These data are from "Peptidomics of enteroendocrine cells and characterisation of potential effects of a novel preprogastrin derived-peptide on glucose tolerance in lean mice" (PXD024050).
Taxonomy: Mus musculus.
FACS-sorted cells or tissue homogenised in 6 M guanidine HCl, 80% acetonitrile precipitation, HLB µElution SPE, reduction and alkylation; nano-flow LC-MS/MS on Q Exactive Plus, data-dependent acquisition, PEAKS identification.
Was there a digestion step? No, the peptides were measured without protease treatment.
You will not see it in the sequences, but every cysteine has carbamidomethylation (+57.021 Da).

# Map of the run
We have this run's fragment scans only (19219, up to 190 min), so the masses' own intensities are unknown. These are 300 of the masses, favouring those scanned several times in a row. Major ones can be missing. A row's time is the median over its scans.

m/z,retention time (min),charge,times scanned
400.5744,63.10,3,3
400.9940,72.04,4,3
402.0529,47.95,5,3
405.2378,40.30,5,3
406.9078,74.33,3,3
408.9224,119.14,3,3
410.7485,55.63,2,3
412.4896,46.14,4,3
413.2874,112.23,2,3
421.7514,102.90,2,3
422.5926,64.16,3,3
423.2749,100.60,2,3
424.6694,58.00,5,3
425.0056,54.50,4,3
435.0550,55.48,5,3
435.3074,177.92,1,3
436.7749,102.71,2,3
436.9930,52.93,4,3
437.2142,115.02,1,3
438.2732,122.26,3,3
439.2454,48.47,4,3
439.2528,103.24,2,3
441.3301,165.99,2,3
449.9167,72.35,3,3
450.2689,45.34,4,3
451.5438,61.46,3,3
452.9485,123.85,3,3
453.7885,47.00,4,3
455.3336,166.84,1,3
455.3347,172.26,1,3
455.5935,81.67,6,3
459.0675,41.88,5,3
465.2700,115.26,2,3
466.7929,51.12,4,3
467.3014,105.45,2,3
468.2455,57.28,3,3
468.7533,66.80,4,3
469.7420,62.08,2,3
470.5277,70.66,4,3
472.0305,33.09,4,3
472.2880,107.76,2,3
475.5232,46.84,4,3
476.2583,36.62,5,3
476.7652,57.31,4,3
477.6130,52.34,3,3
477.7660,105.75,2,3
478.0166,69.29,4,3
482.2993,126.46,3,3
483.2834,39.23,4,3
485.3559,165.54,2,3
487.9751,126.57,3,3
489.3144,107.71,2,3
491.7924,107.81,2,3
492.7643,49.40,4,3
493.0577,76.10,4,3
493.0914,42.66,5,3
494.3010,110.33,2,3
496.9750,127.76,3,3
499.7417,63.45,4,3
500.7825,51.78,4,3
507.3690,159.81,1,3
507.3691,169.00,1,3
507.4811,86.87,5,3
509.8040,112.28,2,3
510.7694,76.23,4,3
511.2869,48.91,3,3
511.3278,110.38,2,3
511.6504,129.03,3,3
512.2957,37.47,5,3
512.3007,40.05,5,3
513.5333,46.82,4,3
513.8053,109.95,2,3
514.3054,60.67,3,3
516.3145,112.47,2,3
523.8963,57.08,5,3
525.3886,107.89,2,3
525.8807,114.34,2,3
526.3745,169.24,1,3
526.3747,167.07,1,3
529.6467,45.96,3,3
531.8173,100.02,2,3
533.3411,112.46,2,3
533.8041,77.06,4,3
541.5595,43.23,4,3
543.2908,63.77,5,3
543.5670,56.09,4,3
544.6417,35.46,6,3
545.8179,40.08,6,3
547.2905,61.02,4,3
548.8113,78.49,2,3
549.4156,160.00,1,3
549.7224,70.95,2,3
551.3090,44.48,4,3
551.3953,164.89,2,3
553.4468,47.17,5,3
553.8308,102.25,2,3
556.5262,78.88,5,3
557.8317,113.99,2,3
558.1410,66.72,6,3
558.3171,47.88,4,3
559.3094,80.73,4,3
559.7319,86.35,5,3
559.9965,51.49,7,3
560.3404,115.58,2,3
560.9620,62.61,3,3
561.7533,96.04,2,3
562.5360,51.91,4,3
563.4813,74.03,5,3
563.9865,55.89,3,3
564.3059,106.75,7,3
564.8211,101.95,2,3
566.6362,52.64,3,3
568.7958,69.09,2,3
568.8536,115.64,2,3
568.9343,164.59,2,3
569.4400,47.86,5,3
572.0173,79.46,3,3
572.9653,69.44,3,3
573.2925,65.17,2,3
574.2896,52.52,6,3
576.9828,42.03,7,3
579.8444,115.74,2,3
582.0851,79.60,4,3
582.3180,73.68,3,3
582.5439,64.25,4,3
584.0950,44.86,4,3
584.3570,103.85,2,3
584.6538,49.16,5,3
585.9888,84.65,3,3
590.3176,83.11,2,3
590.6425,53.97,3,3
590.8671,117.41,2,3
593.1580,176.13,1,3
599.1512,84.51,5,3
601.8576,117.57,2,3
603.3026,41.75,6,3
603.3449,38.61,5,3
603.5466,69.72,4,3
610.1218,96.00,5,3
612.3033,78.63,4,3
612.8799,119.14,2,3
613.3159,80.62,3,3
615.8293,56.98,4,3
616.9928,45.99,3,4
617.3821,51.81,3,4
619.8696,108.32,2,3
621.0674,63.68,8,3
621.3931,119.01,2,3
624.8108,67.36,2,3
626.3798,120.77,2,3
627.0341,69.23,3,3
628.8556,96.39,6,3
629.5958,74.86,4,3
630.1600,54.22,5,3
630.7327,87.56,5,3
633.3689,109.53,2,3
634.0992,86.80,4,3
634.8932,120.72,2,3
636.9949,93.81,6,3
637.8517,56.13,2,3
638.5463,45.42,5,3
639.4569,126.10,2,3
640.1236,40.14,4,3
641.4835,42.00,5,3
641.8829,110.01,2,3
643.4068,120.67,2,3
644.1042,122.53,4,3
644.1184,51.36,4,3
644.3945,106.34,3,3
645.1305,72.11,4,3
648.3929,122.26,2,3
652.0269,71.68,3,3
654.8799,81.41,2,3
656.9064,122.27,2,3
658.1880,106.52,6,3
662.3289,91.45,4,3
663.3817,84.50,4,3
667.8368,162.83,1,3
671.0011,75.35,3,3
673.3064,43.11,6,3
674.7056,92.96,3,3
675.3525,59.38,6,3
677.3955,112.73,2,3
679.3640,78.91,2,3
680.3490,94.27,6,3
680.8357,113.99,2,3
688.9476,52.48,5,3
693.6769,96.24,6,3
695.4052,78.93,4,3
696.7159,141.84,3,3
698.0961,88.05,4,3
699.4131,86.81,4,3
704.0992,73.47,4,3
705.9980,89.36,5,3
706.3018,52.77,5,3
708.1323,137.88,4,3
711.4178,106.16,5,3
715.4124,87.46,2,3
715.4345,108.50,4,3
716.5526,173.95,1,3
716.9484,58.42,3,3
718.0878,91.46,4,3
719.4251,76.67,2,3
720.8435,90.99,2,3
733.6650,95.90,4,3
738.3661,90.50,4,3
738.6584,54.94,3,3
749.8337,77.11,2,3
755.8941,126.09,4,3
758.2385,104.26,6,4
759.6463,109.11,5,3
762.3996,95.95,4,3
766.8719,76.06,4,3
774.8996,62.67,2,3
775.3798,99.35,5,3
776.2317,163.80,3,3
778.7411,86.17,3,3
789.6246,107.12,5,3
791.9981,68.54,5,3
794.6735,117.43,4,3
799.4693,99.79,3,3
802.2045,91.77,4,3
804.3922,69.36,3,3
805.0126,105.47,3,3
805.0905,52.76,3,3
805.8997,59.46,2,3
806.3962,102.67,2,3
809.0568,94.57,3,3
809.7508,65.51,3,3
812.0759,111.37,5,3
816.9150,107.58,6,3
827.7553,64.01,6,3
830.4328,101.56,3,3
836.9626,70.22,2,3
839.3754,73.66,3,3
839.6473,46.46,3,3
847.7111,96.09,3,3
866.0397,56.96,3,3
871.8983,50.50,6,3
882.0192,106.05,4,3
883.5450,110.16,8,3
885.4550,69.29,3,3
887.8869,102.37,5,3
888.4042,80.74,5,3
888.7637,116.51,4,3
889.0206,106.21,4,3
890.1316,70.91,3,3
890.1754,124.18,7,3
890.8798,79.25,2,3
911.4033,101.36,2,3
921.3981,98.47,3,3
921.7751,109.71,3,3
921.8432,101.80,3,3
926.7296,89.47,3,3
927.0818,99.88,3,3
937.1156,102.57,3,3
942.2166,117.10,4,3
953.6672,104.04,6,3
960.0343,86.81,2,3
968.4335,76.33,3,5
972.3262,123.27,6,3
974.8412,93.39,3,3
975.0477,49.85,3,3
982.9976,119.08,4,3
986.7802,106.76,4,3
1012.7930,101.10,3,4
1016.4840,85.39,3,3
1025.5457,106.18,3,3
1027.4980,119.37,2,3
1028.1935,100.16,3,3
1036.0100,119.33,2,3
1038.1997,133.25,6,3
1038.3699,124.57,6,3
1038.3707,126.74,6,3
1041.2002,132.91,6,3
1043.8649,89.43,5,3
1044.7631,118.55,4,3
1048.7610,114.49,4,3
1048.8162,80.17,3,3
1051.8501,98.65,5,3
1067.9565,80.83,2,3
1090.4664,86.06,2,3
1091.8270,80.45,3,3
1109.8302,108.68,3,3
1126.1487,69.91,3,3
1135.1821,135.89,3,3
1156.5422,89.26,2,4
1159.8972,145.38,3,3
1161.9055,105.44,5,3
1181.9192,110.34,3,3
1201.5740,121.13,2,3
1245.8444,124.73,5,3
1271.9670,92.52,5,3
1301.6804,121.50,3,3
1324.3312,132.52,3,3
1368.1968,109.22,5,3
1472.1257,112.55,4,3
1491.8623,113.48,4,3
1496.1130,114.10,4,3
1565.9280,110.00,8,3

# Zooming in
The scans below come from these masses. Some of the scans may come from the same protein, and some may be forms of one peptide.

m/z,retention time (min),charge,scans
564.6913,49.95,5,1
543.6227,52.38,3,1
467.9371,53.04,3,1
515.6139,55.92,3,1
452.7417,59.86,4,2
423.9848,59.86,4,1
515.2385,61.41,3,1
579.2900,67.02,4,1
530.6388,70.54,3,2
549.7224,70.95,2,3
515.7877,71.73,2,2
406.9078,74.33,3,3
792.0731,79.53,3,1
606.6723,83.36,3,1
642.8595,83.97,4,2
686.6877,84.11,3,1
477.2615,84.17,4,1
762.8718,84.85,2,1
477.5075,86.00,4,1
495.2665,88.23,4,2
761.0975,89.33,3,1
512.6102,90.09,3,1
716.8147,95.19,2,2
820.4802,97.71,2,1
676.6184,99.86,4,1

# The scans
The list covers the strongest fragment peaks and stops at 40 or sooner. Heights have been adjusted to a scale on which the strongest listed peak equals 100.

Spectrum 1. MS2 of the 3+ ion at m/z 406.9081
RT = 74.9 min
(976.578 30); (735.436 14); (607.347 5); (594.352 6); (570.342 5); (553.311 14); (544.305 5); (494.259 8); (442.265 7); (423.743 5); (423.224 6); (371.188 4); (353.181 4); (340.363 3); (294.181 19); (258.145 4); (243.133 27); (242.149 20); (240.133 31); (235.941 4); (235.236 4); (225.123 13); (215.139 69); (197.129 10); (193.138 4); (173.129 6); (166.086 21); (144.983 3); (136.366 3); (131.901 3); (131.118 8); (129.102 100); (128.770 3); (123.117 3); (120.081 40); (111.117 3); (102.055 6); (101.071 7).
Likeliest peptide: LELQKIAEKF, probability 99%
Identified fragments:
101.071,imm Q
102.055,imm E
120.081,imm F
166.086,y1
215.139,a2
225.123,b2-H2O
240.133,internal-EK-H2O
242.149,internal-LQ
243.133,b2
258.145,internal-EK
294.181,y2
423.224,y3
423.743,y7-NH3²⁺
442.265,internal-KIAE
494.259,y4
544.305,y9-H2O²⁺
553.311,y9²⁺
594.352,b5-H2O
607.347,y5
735.436,y6
976.578,y8

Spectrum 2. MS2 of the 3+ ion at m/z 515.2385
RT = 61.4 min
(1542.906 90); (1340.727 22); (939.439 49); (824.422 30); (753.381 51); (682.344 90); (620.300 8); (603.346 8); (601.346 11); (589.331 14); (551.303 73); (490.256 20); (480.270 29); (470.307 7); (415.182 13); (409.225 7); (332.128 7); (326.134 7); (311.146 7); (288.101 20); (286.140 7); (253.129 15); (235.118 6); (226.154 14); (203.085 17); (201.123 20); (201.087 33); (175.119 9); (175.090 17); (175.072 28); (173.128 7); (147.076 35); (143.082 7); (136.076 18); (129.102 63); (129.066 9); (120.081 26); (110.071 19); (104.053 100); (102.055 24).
Likeliest peptide: SSMAEVDAAMAARPH, probability 99%
Identified fragments:
102.055,imm E
104.053,imm M
110.071,imm H
143.082,internal-AA
147.076,a2
175.072,b2
175.090,internal-MA-CO
201.087,internal-AE
203.085,internal-MA
235.118,y2-H2O
253.129,y2
286.140,internal-VDA
288.101,b3-H2O
332.128,internal-MAE
409.225,y3
415.182,internal-AEVD
480.270,y4
551.303,y5
682.344,y6
753.381,y7
824.422,y8
939.439,y9

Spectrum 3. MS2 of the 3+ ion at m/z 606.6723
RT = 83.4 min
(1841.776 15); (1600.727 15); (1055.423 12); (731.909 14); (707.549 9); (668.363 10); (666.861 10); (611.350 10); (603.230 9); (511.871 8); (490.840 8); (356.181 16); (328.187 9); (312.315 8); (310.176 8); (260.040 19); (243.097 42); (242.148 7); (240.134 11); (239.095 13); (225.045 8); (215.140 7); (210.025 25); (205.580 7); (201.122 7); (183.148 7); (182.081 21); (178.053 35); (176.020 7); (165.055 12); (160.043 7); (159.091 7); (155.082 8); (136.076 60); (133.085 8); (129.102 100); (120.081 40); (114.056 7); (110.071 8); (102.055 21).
Likeliest peptide: (+42.01)-AELIQKKLQGEVEKY, probability 90%
Identified fragments:
102.055,imm E
114.056,b1
136.076,imm Y
182.081,y1
243.097,b2
310.176,y2
328.187,a3
356.181,b3
611.350,y10²⁺
666.861,y11-NH3²⁺
731.909,y12²⁺

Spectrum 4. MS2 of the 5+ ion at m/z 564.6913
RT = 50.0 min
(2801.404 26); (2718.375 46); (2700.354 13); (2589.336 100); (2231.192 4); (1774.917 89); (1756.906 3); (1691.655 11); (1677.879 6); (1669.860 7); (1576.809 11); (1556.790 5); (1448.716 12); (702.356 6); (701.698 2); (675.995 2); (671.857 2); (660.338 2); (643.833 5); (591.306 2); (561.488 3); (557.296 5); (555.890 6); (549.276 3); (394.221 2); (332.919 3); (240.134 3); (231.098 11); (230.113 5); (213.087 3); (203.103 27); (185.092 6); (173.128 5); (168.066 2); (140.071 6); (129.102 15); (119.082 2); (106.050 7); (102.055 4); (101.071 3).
Likeliest peptide: TETQEKNTLPTKETIEQEKRSEIS, probability 90%
Identified fragments:
101.071,imm Q
102.055,imm E
106.050,y1
203.103,a2
213.087,b2-H2O
230.113,internal-TQ
231.098,b2
557.296,internal-PTKET
591.306,y5
660.338,y11²⁺
701.698,y18³⁺
1448.716,y12
1576.809,y13
1677.879,y14
1756.906,y15-H2O
1774.917,y15
2231.192,y19
2589.336,y22
2700.354,y23-H2O
2718.375,y23

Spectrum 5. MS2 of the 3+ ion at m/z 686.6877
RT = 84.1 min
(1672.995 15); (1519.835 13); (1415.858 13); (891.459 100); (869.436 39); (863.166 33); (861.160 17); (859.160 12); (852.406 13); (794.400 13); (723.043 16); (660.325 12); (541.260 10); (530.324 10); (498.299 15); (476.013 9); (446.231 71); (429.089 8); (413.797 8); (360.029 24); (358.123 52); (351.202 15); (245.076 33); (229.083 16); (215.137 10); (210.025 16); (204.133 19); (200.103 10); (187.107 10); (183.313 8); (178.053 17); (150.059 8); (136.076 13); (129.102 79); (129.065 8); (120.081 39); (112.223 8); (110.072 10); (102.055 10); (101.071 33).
Likeliest peptide: (+42.01)-ADEIAKAQVAQPGGDTIFGK, probability 90%
Identified fragments:
101.071,imm Q
102.055,imm E
120.081,imm F
129.102,y1-H2O
187.107,y2-NH3
200.103,internal-AQ
204.133,y2
215.137,internal-TI
229.083,b2
245.076,internal-DE
351.202,y3
358.123,b3
446.231,y9²⁺
541.260,internal-PGGDTI
794.400,y8
852.406,b8-NH3
869.436,b8
891.459,y9

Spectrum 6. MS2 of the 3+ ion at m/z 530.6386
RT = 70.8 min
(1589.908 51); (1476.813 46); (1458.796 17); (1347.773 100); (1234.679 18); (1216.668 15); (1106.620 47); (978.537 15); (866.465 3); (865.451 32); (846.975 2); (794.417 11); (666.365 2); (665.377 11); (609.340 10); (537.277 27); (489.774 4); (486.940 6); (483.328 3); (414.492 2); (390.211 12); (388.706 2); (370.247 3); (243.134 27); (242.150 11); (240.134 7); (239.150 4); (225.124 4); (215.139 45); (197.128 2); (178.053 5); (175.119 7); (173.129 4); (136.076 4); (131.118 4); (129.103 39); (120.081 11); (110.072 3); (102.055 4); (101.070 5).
Relative to scan 1, this peptide measures about 371.19 Da heavier. The peaks in common include that scan's b2. Shifted by that mass: scan 1's y1 to 537.277 (y4 here), y2 to 665.377 (y5 here), y3 to 794.417 (y6 here), y4 to 865.451 (y7 here), y5 to 978.537 (y8 here).
Likeliest peptide: LELQKIAEKFSQR, probability 99%
Identified fragments:
101.070,imm Q
102.055,imm E
120.081,imm F
175.119,y1
215.139,a2
225.124,b2-H2O
242.150,internal-LQ
243.134,b2
370.247,internal-LQK
388.706,y6-H2O²⁺
390.211,y3
483.328,internal-LQKI
489.774,y8²⁺
537.277,y4
609.340,y10-NH3²⁺
665.377,y5
794.417,y6
865.451,y7
978.537,y8
1106.620,y9
1216.668,y10-H2O
1234.679,y10
1347.773,y11
1458.796,y12-H2O
1476.813,y12
1589.908,parent

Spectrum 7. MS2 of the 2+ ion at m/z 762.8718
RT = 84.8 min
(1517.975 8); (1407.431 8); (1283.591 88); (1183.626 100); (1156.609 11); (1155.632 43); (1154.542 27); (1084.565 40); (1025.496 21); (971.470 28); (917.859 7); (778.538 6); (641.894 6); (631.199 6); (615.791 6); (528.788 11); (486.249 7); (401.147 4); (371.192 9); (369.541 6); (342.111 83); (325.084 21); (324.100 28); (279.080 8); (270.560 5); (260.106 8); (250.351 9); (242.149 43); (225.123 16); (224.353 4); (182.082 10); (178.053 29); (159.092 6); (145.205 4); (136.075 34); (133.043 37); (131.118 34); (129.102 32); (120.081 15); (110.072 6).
Likeliest peptide: LQEESLRDLVCY, probability 99%
Identified fragments:
133.043,imm C(cam)
136.075,imm Y
182.082,y1
225.123,b2-NH3
242.149,b2
260.106,internal-VC
324.100,y2-H2O
342.111,y2
371.192,b3
486.249,b8²⁺
971.470,b8
1025.496,y8
1084.565,b9
1154.542,y9
1155.632,a10
1183.626,b10
1283.591,y10

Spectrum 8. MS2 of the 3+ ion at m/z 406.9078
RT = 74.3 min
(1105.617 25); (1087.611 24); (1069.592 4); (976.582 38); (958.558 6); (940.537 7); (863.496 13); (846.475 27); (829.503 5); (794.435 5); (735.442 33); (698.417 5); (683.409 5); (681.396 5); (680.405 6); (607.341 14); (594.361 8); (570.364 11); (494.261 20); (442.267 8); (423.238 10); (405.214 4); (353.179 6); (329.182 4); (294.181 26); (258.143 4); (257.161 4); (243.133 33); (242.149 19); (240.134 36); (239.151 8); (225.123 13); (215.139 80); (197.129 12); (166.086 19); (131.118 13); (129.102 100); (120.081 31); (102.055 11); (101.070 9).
Same precursor as scan 1. Shared peaks include that scan's b2, y1, y2, y4, y5, y6 and y8.
Likeliest peptide: LELQKIAEKF, probability 99%
Identified fragments:
101.070,imm Q
102.055,imm E
120.081,imm F
166.086,y1
215.139,a2
225.123,b2-H2O
240.134,internal-EK-H2O
242.149,internal-LQ
243.133,b2
257.161,internal-QK
258.143,internal-EK
294.181,y2
329.182,internal-AEK
405.214,y3-H2O
442.267,internal-KIAE
494.261,y4
594.361,b5-H2O
607.341,y5
735.442,y6
846.475,y7-NH3
863.496,y7
976.582,y8
1087.611,y9-H2O
1105.617,y9

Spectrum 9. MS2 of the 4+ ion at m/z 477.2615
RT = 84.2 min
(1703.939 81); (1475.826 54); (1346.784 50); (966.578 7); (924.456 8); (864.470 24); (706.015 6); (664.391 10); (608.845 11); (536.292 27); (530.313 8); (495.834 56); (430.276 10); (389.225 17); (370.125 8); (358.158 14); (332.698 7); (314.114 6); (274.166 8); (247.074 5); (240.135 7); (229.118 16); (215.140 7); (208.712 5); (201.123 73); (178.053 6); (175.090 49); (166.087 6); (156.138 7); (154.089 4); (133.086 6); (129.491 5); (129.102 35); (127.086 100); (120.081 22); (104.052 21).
Likeliest peptide: AMDLELQKIAEKFSQR-(-0.98), probability 99%
Identified fragments:
104.052,imm M
120.081,imm F
175.090,a2
201.123,internal-DL-CO
229.118,internal-DL
247.074,internal-MD
332.698,y5²⁺
358.158,internal-DLE
389.225,y3
530.313,y13³⁺
536.292,y4
608.845,y10-NH3²⁺
664.391,y5
864.470,y7
1346.784,y11
1475.826,y12
1703.939,y14

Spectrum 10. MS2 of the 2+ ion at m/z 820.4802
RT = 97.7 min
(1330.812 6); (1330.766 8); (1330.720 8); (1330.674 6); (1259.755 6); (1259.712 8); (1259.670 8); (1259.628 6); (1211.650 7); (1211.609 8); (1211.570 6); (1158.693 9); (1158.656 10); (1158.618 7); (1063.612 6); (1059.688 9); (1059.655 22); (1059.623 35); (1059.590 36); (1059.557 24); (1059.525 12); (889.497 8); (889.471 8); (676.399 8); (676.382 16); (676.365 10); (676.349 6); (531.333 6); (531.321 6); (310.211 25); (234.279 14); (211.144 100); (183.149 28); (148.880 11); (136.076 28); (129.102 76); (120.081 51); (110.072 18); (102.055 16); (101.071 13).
Likeliest peptide: PLVATVGLNVPASVRF, probability 90%
Identified fragments:
120.081,imm F
183.149,a2
211.144,b2
310.211,b3
676.382,y6
889.497,y8
1059.590,y10
1158.656,y11
1259.712,y12
1330.766,y13

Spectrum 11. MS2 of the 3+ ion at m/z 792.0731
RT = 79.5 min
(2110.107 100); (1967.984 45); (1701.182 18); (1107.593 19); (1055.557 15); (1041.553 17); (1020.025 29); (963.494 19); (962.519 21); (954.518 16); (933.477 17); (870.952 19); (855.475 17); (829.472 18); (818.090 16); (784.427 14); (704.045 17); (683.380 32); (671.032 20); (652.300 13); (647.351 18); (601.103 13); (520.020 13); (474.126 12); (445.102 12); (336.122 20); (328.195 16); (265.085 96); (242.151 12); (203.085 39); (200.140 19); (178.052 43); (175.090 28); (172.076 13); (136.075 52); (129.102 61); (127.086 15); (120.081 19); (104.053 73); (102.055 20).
Likeliest peptide: ADQRVLTAEEKKELENLAAMD, probability 90%
Identified fragments:
102.055,imm E
104.053,imm M
265.085,y2
336.122,y3
683.380,b6
784.427,b7
855.475,b8
870.952,b15²⁺
1020.025,b18²⁺
1055.557,b19²⁺
2110.107,b19

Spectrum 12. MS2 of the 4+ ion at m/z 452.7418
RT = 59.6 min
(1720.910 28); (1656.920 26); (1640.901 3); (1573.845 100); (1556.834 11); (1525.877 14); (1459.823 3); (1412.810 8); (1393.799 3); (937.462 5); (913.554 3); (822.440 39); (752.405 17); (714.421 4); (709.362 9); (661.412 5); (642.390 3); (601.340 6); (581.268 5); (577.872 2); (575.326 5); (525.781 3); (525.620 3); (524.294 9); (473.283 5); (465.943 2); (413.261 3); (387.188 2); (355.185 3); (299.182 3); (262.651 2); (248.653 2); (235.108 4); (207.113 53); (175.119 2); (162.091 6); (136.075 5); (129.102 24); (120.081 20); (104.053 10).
Likeliest peptide: SFARAPQLDLKRQYD, probability 99%
Identified fragments:
120.081,imm F
136.075,imm Y
207.113,a2
235.108,b2
299.182,internal-ARA
355.185,y5²⁺
413.261,internal-KRQ
525.781,y8²⁺
581.268,y4
709.362,y5
822.440,y6
1573.845,y13
1720.910,y14

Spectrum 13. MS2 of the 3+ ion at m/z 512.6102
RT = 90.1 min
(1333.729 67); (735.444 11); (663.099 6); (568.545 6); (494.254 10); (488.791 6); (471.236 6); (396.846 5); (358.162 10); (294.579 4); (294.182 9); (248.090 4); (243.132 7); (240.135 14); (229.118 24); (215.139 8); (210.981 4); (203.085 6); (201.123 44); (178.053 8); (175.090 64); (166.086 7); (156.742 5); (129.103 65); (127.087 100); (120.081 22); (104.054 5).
Relative to scan 1, the neutral mass is about 317.11 Da heavier. The peaks in common include that scan's y1, y2, y4 and y6.
Likeliest peptide: AMDLELQKIAEKF, probability 99%
Identified fragments:
104.054,imm M
120.081,imm F
166.086,y1
175.090,a2
203.085,b2
294.182,y2
358.162,internal-DLE
488.791,y8²⁺
494.254,y4
735.444,y6
1333.729,y11

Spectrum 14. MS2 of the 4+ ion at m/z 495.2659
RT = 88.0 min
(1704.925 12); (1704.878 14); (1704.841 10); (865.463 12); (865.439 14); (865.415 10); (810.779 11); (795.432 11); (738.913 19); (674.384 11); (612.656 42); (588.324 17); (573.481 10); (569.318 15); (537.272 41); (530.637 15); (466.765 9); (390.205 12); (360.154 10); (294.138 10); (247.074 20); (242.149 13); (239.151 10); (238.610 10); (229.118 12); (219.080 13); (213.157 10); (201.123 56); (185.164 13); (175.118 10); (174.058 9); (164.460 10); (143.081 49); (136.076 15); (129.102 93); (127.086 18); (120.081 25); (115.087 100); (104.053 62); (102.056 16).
Relative to scan 6, this peptide measures about 388.14 Da heavier. The peaks in common include scan 6's y1, y3, y4 and y7.
Likeliest peptide: AAMDLELQKIAEKFSQR, probability 99%
Identified fragments:
102.056,imm E
104.053,imm M
115.087,a2
120.081,imm F
143.081,b2
175.118,y1
201.123,internal-DL-CO
219.080,internal-MD-CO
229.118,internal-DL
242.149,internal-LQ
247.074,internal-MD
390.205,y3
530.637,y13³⁺
537.272,y4
612.656,y15³⁺
674.384,y11²⁺
738.913,y12²⁺
865.463,y7
1704.925,y14

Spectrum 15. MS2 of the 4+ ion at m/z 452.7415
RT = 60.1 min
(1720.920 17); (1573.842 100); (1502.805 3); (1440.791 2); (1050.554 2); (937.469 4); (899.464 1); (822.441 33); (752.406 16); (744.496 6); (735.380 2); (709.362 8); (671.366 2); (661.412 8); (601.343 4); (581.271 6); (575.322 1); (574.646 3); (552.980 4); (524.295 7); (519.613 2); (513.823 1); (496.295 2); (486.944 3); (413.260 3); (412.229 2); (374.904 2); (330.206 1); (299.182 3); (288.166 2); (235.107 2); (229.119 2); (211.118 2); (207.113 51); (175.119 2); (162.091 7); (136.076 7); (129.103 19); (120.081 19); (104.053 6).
Same precursor as scan 12. Recurring here: scan 12's b2, y4, y5, y6, y13 and y14.
Likeliest peptide: SFARAPQLDLKRQYD, probability 99%
Identified fragments:
120.081,imm F
136.076,imm Y
207.113,a2
229.119,internal-LD
235.107,b2
299.182,internal-ARA
413.260,internal-KRQ
581.271,y4
709.362,y5
822.441,y6
937.469,y7
1050.554,y8
1502.805,y12
1573.842,y13
1720.920,y14

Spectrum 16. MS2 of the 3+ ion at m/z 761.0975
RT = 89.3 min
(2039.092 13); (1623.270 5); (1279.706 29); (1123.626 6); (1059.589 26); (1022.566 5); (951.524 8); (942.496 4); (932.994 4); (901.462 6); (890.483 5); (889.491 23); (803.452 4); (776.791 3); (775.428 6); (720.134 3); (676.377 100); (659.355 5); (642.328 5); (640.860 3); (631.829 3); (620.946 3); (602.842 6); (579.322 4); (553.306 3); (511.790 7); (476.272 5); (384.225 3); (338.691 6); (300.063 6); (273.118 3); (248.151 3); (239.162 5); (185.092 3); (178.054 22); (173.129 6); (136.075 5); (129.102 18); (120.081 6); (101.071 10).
Relative to scan 10, the neutral mass is about 641.32 Da heavier. The peaks in common include scan 10's y6, y8 and y10. Moved by the same mass: scan 10's b3 to 951.524 (b10 here).
Likeliest peptide: SGQAAARPLVATVGLNVPASVRF, probability 90%
Identified fragments:
101.071,imm Q
120.081,imm F
273.118,b3
338.691,y6²⁺
384.225,internal-VGLN
476.272,b10²⁺
511.790,b11²⁺
553.306,b12-H2O²⁺
579.322,y5
602.842,b13-H2O²⁺
642.328,b7
659.355,y6-NH3
676.377,y6
803.452,b17²⁺
889.491,y8
951.524,b10
1022.566,b11
1059.589,y10
1123.626,b12
1279.706,b14

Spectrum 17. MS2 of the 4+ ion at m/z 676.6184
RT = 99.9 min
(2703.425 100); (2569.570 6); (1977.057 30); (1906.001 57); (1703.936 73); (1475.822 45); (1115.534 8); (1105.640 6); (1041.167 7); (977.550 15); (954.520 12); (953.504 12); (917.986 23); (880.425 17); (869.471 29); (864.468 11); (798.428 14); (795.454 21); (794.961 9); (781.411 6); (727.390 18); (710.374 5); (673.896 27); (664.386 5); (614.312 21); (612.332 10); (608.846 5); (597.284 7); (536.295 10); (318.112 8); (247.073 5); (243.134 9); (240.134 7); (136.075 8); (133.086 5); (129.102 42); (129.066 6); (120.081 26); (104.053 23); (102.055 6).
Relative to scan 9, the neutral mass is about 797.43 Da heavier. Shared peaks include that scan's y4, y5, y7, y12 and y14.
Likeliest peptide: KELENLAAMDLELQKIAEKFSQR-(-0.98), probability 99%
Identified fragments:
102.055,imm E
104.053,imm M
120.081,imm F
240.134,b2-H2O
243.134,internal-EL
247.073,internal-MD
318.112,internal-AMD
536.295,y4
597.284,b5-NH3
608.846,y10-NH3²⁺
612.332,y15³⁺
614.312,b5
664.386,y5
673.896,y11²⁺
710.374,b6-NH3
727.390,b6
781.411,b7-NH3
794.961,y13²⁺
798.428,b7
864.468,y7
869.471,b8
917.986,y15²⁺
953.504,y16²⁺
977.550,y8
1105.640,y9
1115.534,b10
1475.822,y12
1703.936,y14
1906.001,y16
1977.057,y17
2703.425,parent

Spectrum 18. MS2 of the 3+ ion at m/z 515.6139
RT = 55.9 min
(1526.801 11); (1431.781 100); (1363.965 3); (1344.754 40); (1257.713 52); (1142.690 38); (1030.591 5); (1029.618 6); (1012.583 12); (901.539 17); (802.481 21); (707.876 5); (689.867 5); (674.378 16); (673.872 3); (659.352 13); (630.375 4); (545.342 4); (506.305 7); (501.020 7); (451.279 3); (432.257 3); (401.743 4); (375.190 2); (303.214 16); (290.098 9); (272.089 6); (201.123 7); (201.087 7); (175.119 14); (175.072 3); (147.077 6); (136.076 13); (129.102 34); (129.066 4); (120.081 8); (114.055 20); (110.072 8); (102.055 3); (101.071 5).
Likeliest peptide: (+42.01)-ASSDIQVKELEKR, probability 99%
Identified fragments:
101.071,imm Q
102.055,imm E
114.055,b1
147.077,internal-SS-CO
175.072,internal-SS
175.119,y1
201.087,b2
272.089,internal-SSD-H2O
290.098,internal-SSD
303.214,y2
401.743,y6²⁺
432.257,y3
451.279,y7²⁺
506.305,y8-H2O²⁺
545.342,y4
674.378,y5
707.876,y12-NH3²⁺
802.481,y6
901.539,y7
1012.583,y8-NH3
1029.618,y8
1142.690,y9
1257.713,y10
1344.754,y11
1431.781,y12

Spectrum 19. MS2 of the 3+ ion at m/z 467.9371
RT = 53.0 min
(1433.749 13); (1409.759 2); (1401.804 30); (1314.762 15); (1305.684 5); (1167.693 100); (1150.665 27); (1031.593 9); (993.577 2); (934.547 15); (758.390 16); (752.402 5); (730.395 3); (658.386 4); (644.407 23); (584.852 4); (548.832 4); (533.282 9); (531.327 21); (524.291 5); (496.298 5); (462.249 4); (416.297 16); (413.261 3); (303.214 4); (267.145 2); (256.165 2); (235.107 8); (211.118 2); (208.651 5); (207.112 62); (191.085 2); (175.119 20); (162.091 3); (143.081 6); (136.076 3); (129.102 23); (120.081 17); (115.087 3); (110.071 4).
Compared with scan 15, the neutral mass is about 406.15 Da lighter. Recurring here: scan 15's b2. Moved by the same mass: scan 15's y4 to 175.119 (y1 here), y5 to 303.214 (y2 here), y6 to 416.297 (y3 here), y7 to 531.327 (y4 here), y8 to 644.407 (y5 here).
Likeliest peptide: SFARAPQLDLKR, probability 99%
Identified fragments:
120.081,imm F
175.119,y1
207.112,a2
208.651,y3²⁺
235.107,b2
267.145,b5²⁺
303.214,y2
416.297,y3
462.249,b4
531.327,y4
533.282,b5
548.832,y9²⁺
644.407,y5
730.395,a7
758.390,b7
1150.665,y10-NH3
1167.693,y10
1314.762,y11

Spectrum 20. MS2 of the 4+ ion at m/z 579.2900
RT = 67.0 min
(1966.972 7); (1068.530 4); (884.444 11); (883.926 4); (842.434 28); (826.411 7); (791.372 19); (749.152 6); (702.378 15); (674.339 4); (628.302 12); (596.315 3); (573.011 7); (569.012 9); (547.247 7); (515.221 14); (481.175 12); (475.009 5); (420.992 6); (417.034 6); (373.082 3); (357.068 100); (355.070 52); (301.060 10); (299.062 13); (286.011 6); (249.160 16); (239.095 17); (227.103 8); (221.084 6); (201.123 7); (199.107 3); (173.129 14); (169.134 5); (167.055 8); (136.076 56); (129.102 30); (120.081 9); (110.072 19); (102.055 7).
Likeliest peptide: YLERGGDPTKEPEPVVHYDI, probability 60%
Identified fragments:
102.055,imm E
110.072,imm H
136.076,imm Y
249.160,a2
515.221,internal-VHYD
547.247,y4
596.315,internal-PVVHY
628.302,y5-H2O
842.434,y7
884.444,b16²⁺
1068.530,y9

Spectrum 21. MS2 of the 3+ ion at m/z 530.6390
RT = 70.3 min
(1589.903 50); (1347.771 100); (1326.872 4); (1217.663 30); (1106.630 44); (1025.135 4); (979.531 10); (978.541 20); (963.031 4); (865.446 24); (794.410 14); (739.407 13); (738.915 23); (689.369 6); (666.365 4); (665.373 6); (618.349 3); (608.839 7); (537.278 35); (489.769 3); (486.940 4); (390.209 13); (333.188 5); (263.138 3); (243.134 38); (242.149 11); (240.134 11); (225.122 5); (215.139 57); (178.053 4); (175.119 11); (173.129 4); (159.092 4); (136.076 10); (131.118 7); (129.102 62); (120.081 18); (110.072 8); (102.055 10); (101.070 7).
Same precursor as scan 6. Recurring here: scan 6's y4, y5, y6, y7, y8, y8²⁺, y9 and y11.
Likeliest peptide: LELQKIAEKFSQR, probability 99%
Identified fragments:
101.070,imm Q
102.055,imm E
120.081,imm F
175.119,y1
215.139,a2
225.122,b2-H2O
242.149,internal-LQ
243.134,b2
333.188,y5²⁺
390.209,y3
489.769,y8²⁺
537.278,y4
608.839,y10-H2O²⁺
665.373,y5
738.915,y12²⁺
794.410,y6
865.446,y7
978.541,y8
1106.630,y9
1217.663,y10-NH3
1347.771,y11
1589.903,parent

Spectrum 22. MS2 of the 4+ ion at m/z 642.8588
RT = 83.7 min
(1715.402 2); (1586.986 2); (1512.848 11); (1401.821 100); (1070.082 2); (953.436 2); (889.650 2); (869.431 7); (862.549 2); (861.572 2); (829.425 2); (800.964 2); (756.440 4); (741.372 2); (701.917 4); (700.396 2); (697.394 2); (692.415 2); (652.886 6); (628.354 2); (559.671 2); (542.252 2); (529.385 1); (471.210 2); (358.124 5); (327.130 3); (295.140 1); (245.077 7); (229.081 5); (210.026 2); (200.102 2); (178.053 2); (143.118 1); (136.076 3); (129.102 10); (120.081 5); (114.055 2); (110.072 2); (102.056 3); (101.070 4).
Against scan 5, the neutral mass is about 510.36 Da heavier. The peaks in common include that scan's b2, b3 and b8. Moved by the same mass: that scan's y3 to 861.572 (y7 here), y9 to 1401.821 (y13 here).
Likeliest peptide: (+42.01)-ADEIAKAQVAQPGGDTIFGKIIRK, probability 99%
Identified fragments:
101.070,imm Q
102.056,imm E
114.055,b1
120.081,imm F
129.102,y1-H2O
200.102,internal-AQ
229.081,b2
245.077,internal-DE
327.130,internal-PGGD
358.124,b3
471.210,b4
529.385,y4
542.252,b5
652.886,y12²⁺
692.415,y13-H2O²⁺
741.372,b7
756.440,y14-H2O²⁺
800.964,y15²⁺
861.572,y7
869.431,b8
1401.821,y13
1512.848,y14-NH3

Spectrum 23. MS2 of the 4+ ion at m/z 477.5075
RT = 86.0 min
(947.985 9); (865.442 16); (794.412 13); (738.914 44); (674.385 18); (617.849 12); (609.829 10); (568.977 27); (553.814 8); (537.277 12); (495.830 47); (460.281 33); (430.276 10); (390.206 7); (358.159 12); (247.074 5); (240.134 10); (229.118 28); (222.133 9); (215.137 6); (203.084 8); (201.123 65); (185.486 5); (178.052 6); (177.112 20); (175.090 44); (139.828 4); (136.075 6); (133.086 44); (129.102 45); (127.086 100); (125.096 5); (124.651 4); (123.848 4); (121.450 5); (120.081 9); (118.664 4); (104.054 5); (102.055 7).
Against scan 9, this peptide measures about 0.98 Da heavier. Moved by the same mass: scan 9's y3 to 390.206, y4 to 537.277, y7 to 865.442.
Likeliest peptide: AMDLELQKIAEKFSQR, probability 99%
Identified fragments:
102.055,imm E
104.054,imm M
120.081,imm F
175.090,a2
203.084,b2
358.159,internal-DLE
390.206,y3
537.277,y4
553.814,y9²⁺
568.977,y14³⁺
617.849,y10²⁺
674.385,y11²⁺
738.914,y12²⁺
794.412,y6
865.442,y7

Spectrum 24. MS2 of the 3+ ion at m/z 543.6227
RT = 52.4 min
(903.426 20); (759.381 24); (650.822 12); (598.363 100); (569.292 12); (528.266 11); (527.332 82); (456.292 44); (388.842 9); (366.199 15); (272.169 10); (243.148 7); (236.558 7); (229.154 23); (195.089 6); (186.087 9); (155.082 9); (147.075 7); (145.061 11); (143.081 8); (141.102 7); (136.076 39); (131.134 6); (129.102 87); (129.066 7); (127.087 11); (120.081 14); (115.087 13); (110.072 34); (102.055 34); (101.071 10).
Likeliest peptide: LCRESLSGQAAARPL, probability 90%
Identified fragments:
101.071,imm Q
102.055,imm E
115.087,internal-AA-CO
143.081,internal-AA
145.061,internal-SG
186.087,internal-GQ
229.154,y2
456.292,y4
527.332,y5
598.363,y6
759.381,b6
903.426,b8

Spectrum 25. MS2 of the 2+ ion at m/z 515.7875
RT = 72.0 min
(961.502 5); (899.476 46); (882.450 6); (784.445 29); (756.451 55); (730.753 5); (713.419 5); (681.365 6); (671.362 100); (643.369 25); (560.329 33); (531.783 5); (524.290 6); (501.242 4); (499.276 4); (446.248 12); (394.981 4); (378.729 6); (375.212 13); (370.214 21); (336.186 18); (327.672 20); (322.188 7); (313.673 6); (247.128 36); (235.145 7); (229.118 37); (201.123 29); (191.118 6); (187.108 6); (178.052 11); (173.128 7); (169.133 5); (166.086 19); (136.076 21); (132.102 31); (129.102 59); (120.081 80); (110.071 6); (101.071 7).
Likeliest peptide: FARAPQLDL, probability 90%
Identified fragments:
101.071,imm Q
120.081,imm F
132.102,y1
191.118,a2
229.118,y2-H2O
247.128,y2
327.672,b6-NH3²⁺
336.186,b6²⁺
375.212,b3
446.248,b4
643.369,a6
671.362,b6
756.451,a7
784.445,b7
882.450,b8-NH3
899.476,b8

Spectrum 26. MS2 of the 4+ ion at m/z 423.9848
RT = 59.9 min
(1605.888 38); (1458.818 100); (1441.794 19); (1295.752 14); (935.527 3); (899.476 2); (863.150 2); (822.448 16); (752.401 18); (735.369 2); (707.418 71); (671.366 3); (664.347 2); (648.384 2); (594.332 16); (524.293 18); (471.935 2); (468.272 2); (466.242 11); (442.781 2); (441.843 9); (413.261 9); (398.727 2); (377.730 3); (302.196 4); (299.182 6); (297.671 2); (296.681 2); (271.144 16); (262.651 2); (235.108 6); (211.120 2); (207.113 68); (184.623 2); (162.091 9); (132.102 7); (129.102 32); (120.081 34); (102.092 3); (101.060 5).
Against scan 15, this peptide measures about 115.03 Da lighter. Shared peaks include that scan's b2. Moved by the same mass: that scan's y4 to 466.242 (y3 here), y5 to 594.332 (y4 here), y6 to 707.418 (y5 here), y7 to 822.448 (y6 here), y8 to 935.527 (y7 here).
Likeliest peptide: SFARAPQLDLKRQY, probability 99%
Identified fragments:
120.081,imm F
207.113,a2
235.108,b2
297.671,y4²⁺
299.182,internal-ARA
413.261,internal-KRQ
466.242,y3
468.272,y7²⁺
594.332,y4
707.418,y5
822.448,y6
935.527,y7
1441.794,y12-NH3
1458.818,y12
1605.888,y13

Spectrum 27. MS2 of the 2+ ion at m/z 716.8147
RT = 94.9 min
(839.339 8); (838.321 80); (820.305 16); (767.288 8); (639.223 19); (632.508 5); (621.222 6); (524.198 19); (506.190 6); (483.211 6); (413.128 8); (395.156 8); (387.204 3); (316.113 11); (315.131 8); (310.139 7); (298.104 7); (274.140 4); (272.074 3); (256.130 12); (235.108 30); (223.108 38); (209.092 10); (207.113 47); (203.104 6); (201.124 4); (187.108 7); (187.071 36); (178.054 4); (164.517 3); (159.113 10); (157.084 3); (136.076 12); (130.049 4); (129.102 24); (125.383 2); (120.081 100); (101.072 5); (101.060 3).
Likeliest peptide: (-17.03)-QPGEEDQAVSVSFG, probability 99%
Identified fragments:
101.072,imm Q
120.081,imm F
159.113,internal-VS-CO
187.071,internal-GE
187.108,internal-VS
207.113,internal-SF-CO
209.092,b2
223.108,y2
235.108,internal-SF
256.130,internal-SVS-H2O
274.140,internal-SVS
298.104,internal-GEE-H2O
310.139,y3
315.131,internal-DQA
316.113,internal-GEE
395.156,b4
506.190,b5-H2O
524.198,b5
621.222,b6-H2O
639.223,b6
767.288,b7
820.305,b8-H2O
838.321,b8

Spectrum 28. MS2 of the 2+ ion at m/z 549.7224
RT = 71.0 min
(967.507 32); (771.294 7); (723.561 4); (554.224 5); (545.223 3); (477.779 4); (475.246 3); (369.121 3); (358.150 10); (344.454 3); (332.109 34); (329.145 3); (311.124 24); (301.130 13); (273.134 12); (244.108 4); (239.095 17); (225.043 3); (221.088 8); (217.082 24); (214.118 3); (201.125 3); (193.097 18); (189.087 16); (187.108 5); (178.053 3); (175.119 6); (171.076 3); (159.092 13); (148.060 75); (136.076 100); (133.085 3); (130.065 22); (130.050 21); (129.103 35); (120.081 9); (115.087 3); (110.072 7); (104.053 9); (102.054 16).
Likeliest peptide: SEDVNWGYE, probability 85%
Identified fragments:
102.054,imm E
130.050,y1-H2O
136.076,imm Y
148.060,y1
159.092,imm W
189.087,a2
214.118,internal-VN
217.082,b2
244.108,internal-WG
273.134,internal-NW-CO
301.130,internal-NW
311.124,y2
329.145,internal-DVN
332.109,b3
358.150,internal-NWG
545.223,b5
554.224,y4
771.294,b7-NH3

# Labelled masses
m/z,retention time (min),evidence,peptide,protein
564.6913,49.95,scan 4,TETQEKNTLPTKETIEQEKRSEIS,Tmsb10
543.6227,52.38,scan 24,LCRESLSGQAAARPL,Uqcrfs1
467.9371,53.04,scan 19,SFARAPQLDLKR,Chgb
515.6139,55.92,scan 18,(+42.01)-ASSDIQVKELEKR,Stmn1
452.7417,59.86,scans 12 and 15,SFARAPQLDLKRQYD,Chgb
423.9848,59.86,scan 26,SFARAPQLDLKRQY,Chgb
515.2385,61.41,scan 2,SSMAEVDAAMAARPH,Hnrnpa2b1
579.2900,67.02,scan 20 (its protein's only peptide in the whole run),YLERGGDPTKEPEPVVHYDI (uncertain),"Ndufb8, if the peptide is right (rests on one peptide)"
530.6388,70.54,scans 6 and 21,LELQKIAEKFSQR,Chgb
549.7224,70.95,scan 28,SEDVNWGYE,Chgb
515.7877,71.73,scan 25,FARAPQLDL,Chgb
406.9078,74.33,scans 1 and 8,LELQKIAEKF,Chgb
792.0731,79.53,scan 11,ADQRVLTAEEKKELENLAAMD,Chgb
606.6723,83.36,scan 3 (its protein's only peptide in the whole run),(+42.01)-AELIQKKLQGEVEKY,Pfdn6 (rests on one peptide)
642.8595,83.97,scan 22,(+42.01)-ADEIAKAQVAQPGGDTIFGKIIRK,Hint1
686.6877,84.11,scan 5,(+42.01)-ADEIAKAQVAQPGGDTIFGK,Hint1
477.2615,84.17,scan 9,AMDLELQKIAEKFSQR-(-0.98),Chgb
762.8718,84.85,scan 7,LQEESLRDLVCY,Defa6 (or a close relative)
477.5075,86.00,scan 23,AMDLELQKIAEKFSQR,Chgb
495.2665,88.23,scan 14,AAMDLELQKIAEKFSQR,Chgb
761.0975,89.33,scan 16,SGQAAARPLVATVGLNVPASVRF,Uqcrfs1
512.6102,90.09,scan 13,AMDLELQKIAEKF,Chgb
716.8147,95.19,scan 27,(-17.03)-QPGEEDQAVSVSFG,Defa6 (or a close relative)
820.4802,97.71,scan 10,PLVATVGLNVPASVRF,Uqcrfs1
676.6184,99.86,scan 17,KELENLAAMDLELQKIAEKFSQR-(-0.98),Chgb

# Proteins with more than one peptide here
- Scans 1, 6, 8, 9, 11, 12, 13, 14, 15, 17, 19, 21, 23, 25, 26 and 28: 12 peptides of Secretogranin-1 (Chgb, P16014). These scans cover residues 577-585, 588-602 and 643-676 of its 677 residues.
- Scans 5 and 22: 2 peptides of Adenosine 5'-monophosphoramidase HINT1 (Hint1, P70349). These scans cover residues 2-25 of its 126 residues.
- Scans 7 and 27: 2 peptides of Alpha-defensin 6/12 (Defa6, P50704). These scans cover residues 34-47 and 54-65 of its 93 residues. Each could also come from a close relative.
- Scans 10, 16 and 24: 3 peptides of Cytochrome b-c1 complex subunit Rieske, mitochondrial (Uqcrfs1, Q9CR68). These scans cover residues 50-78 of its 274 residues.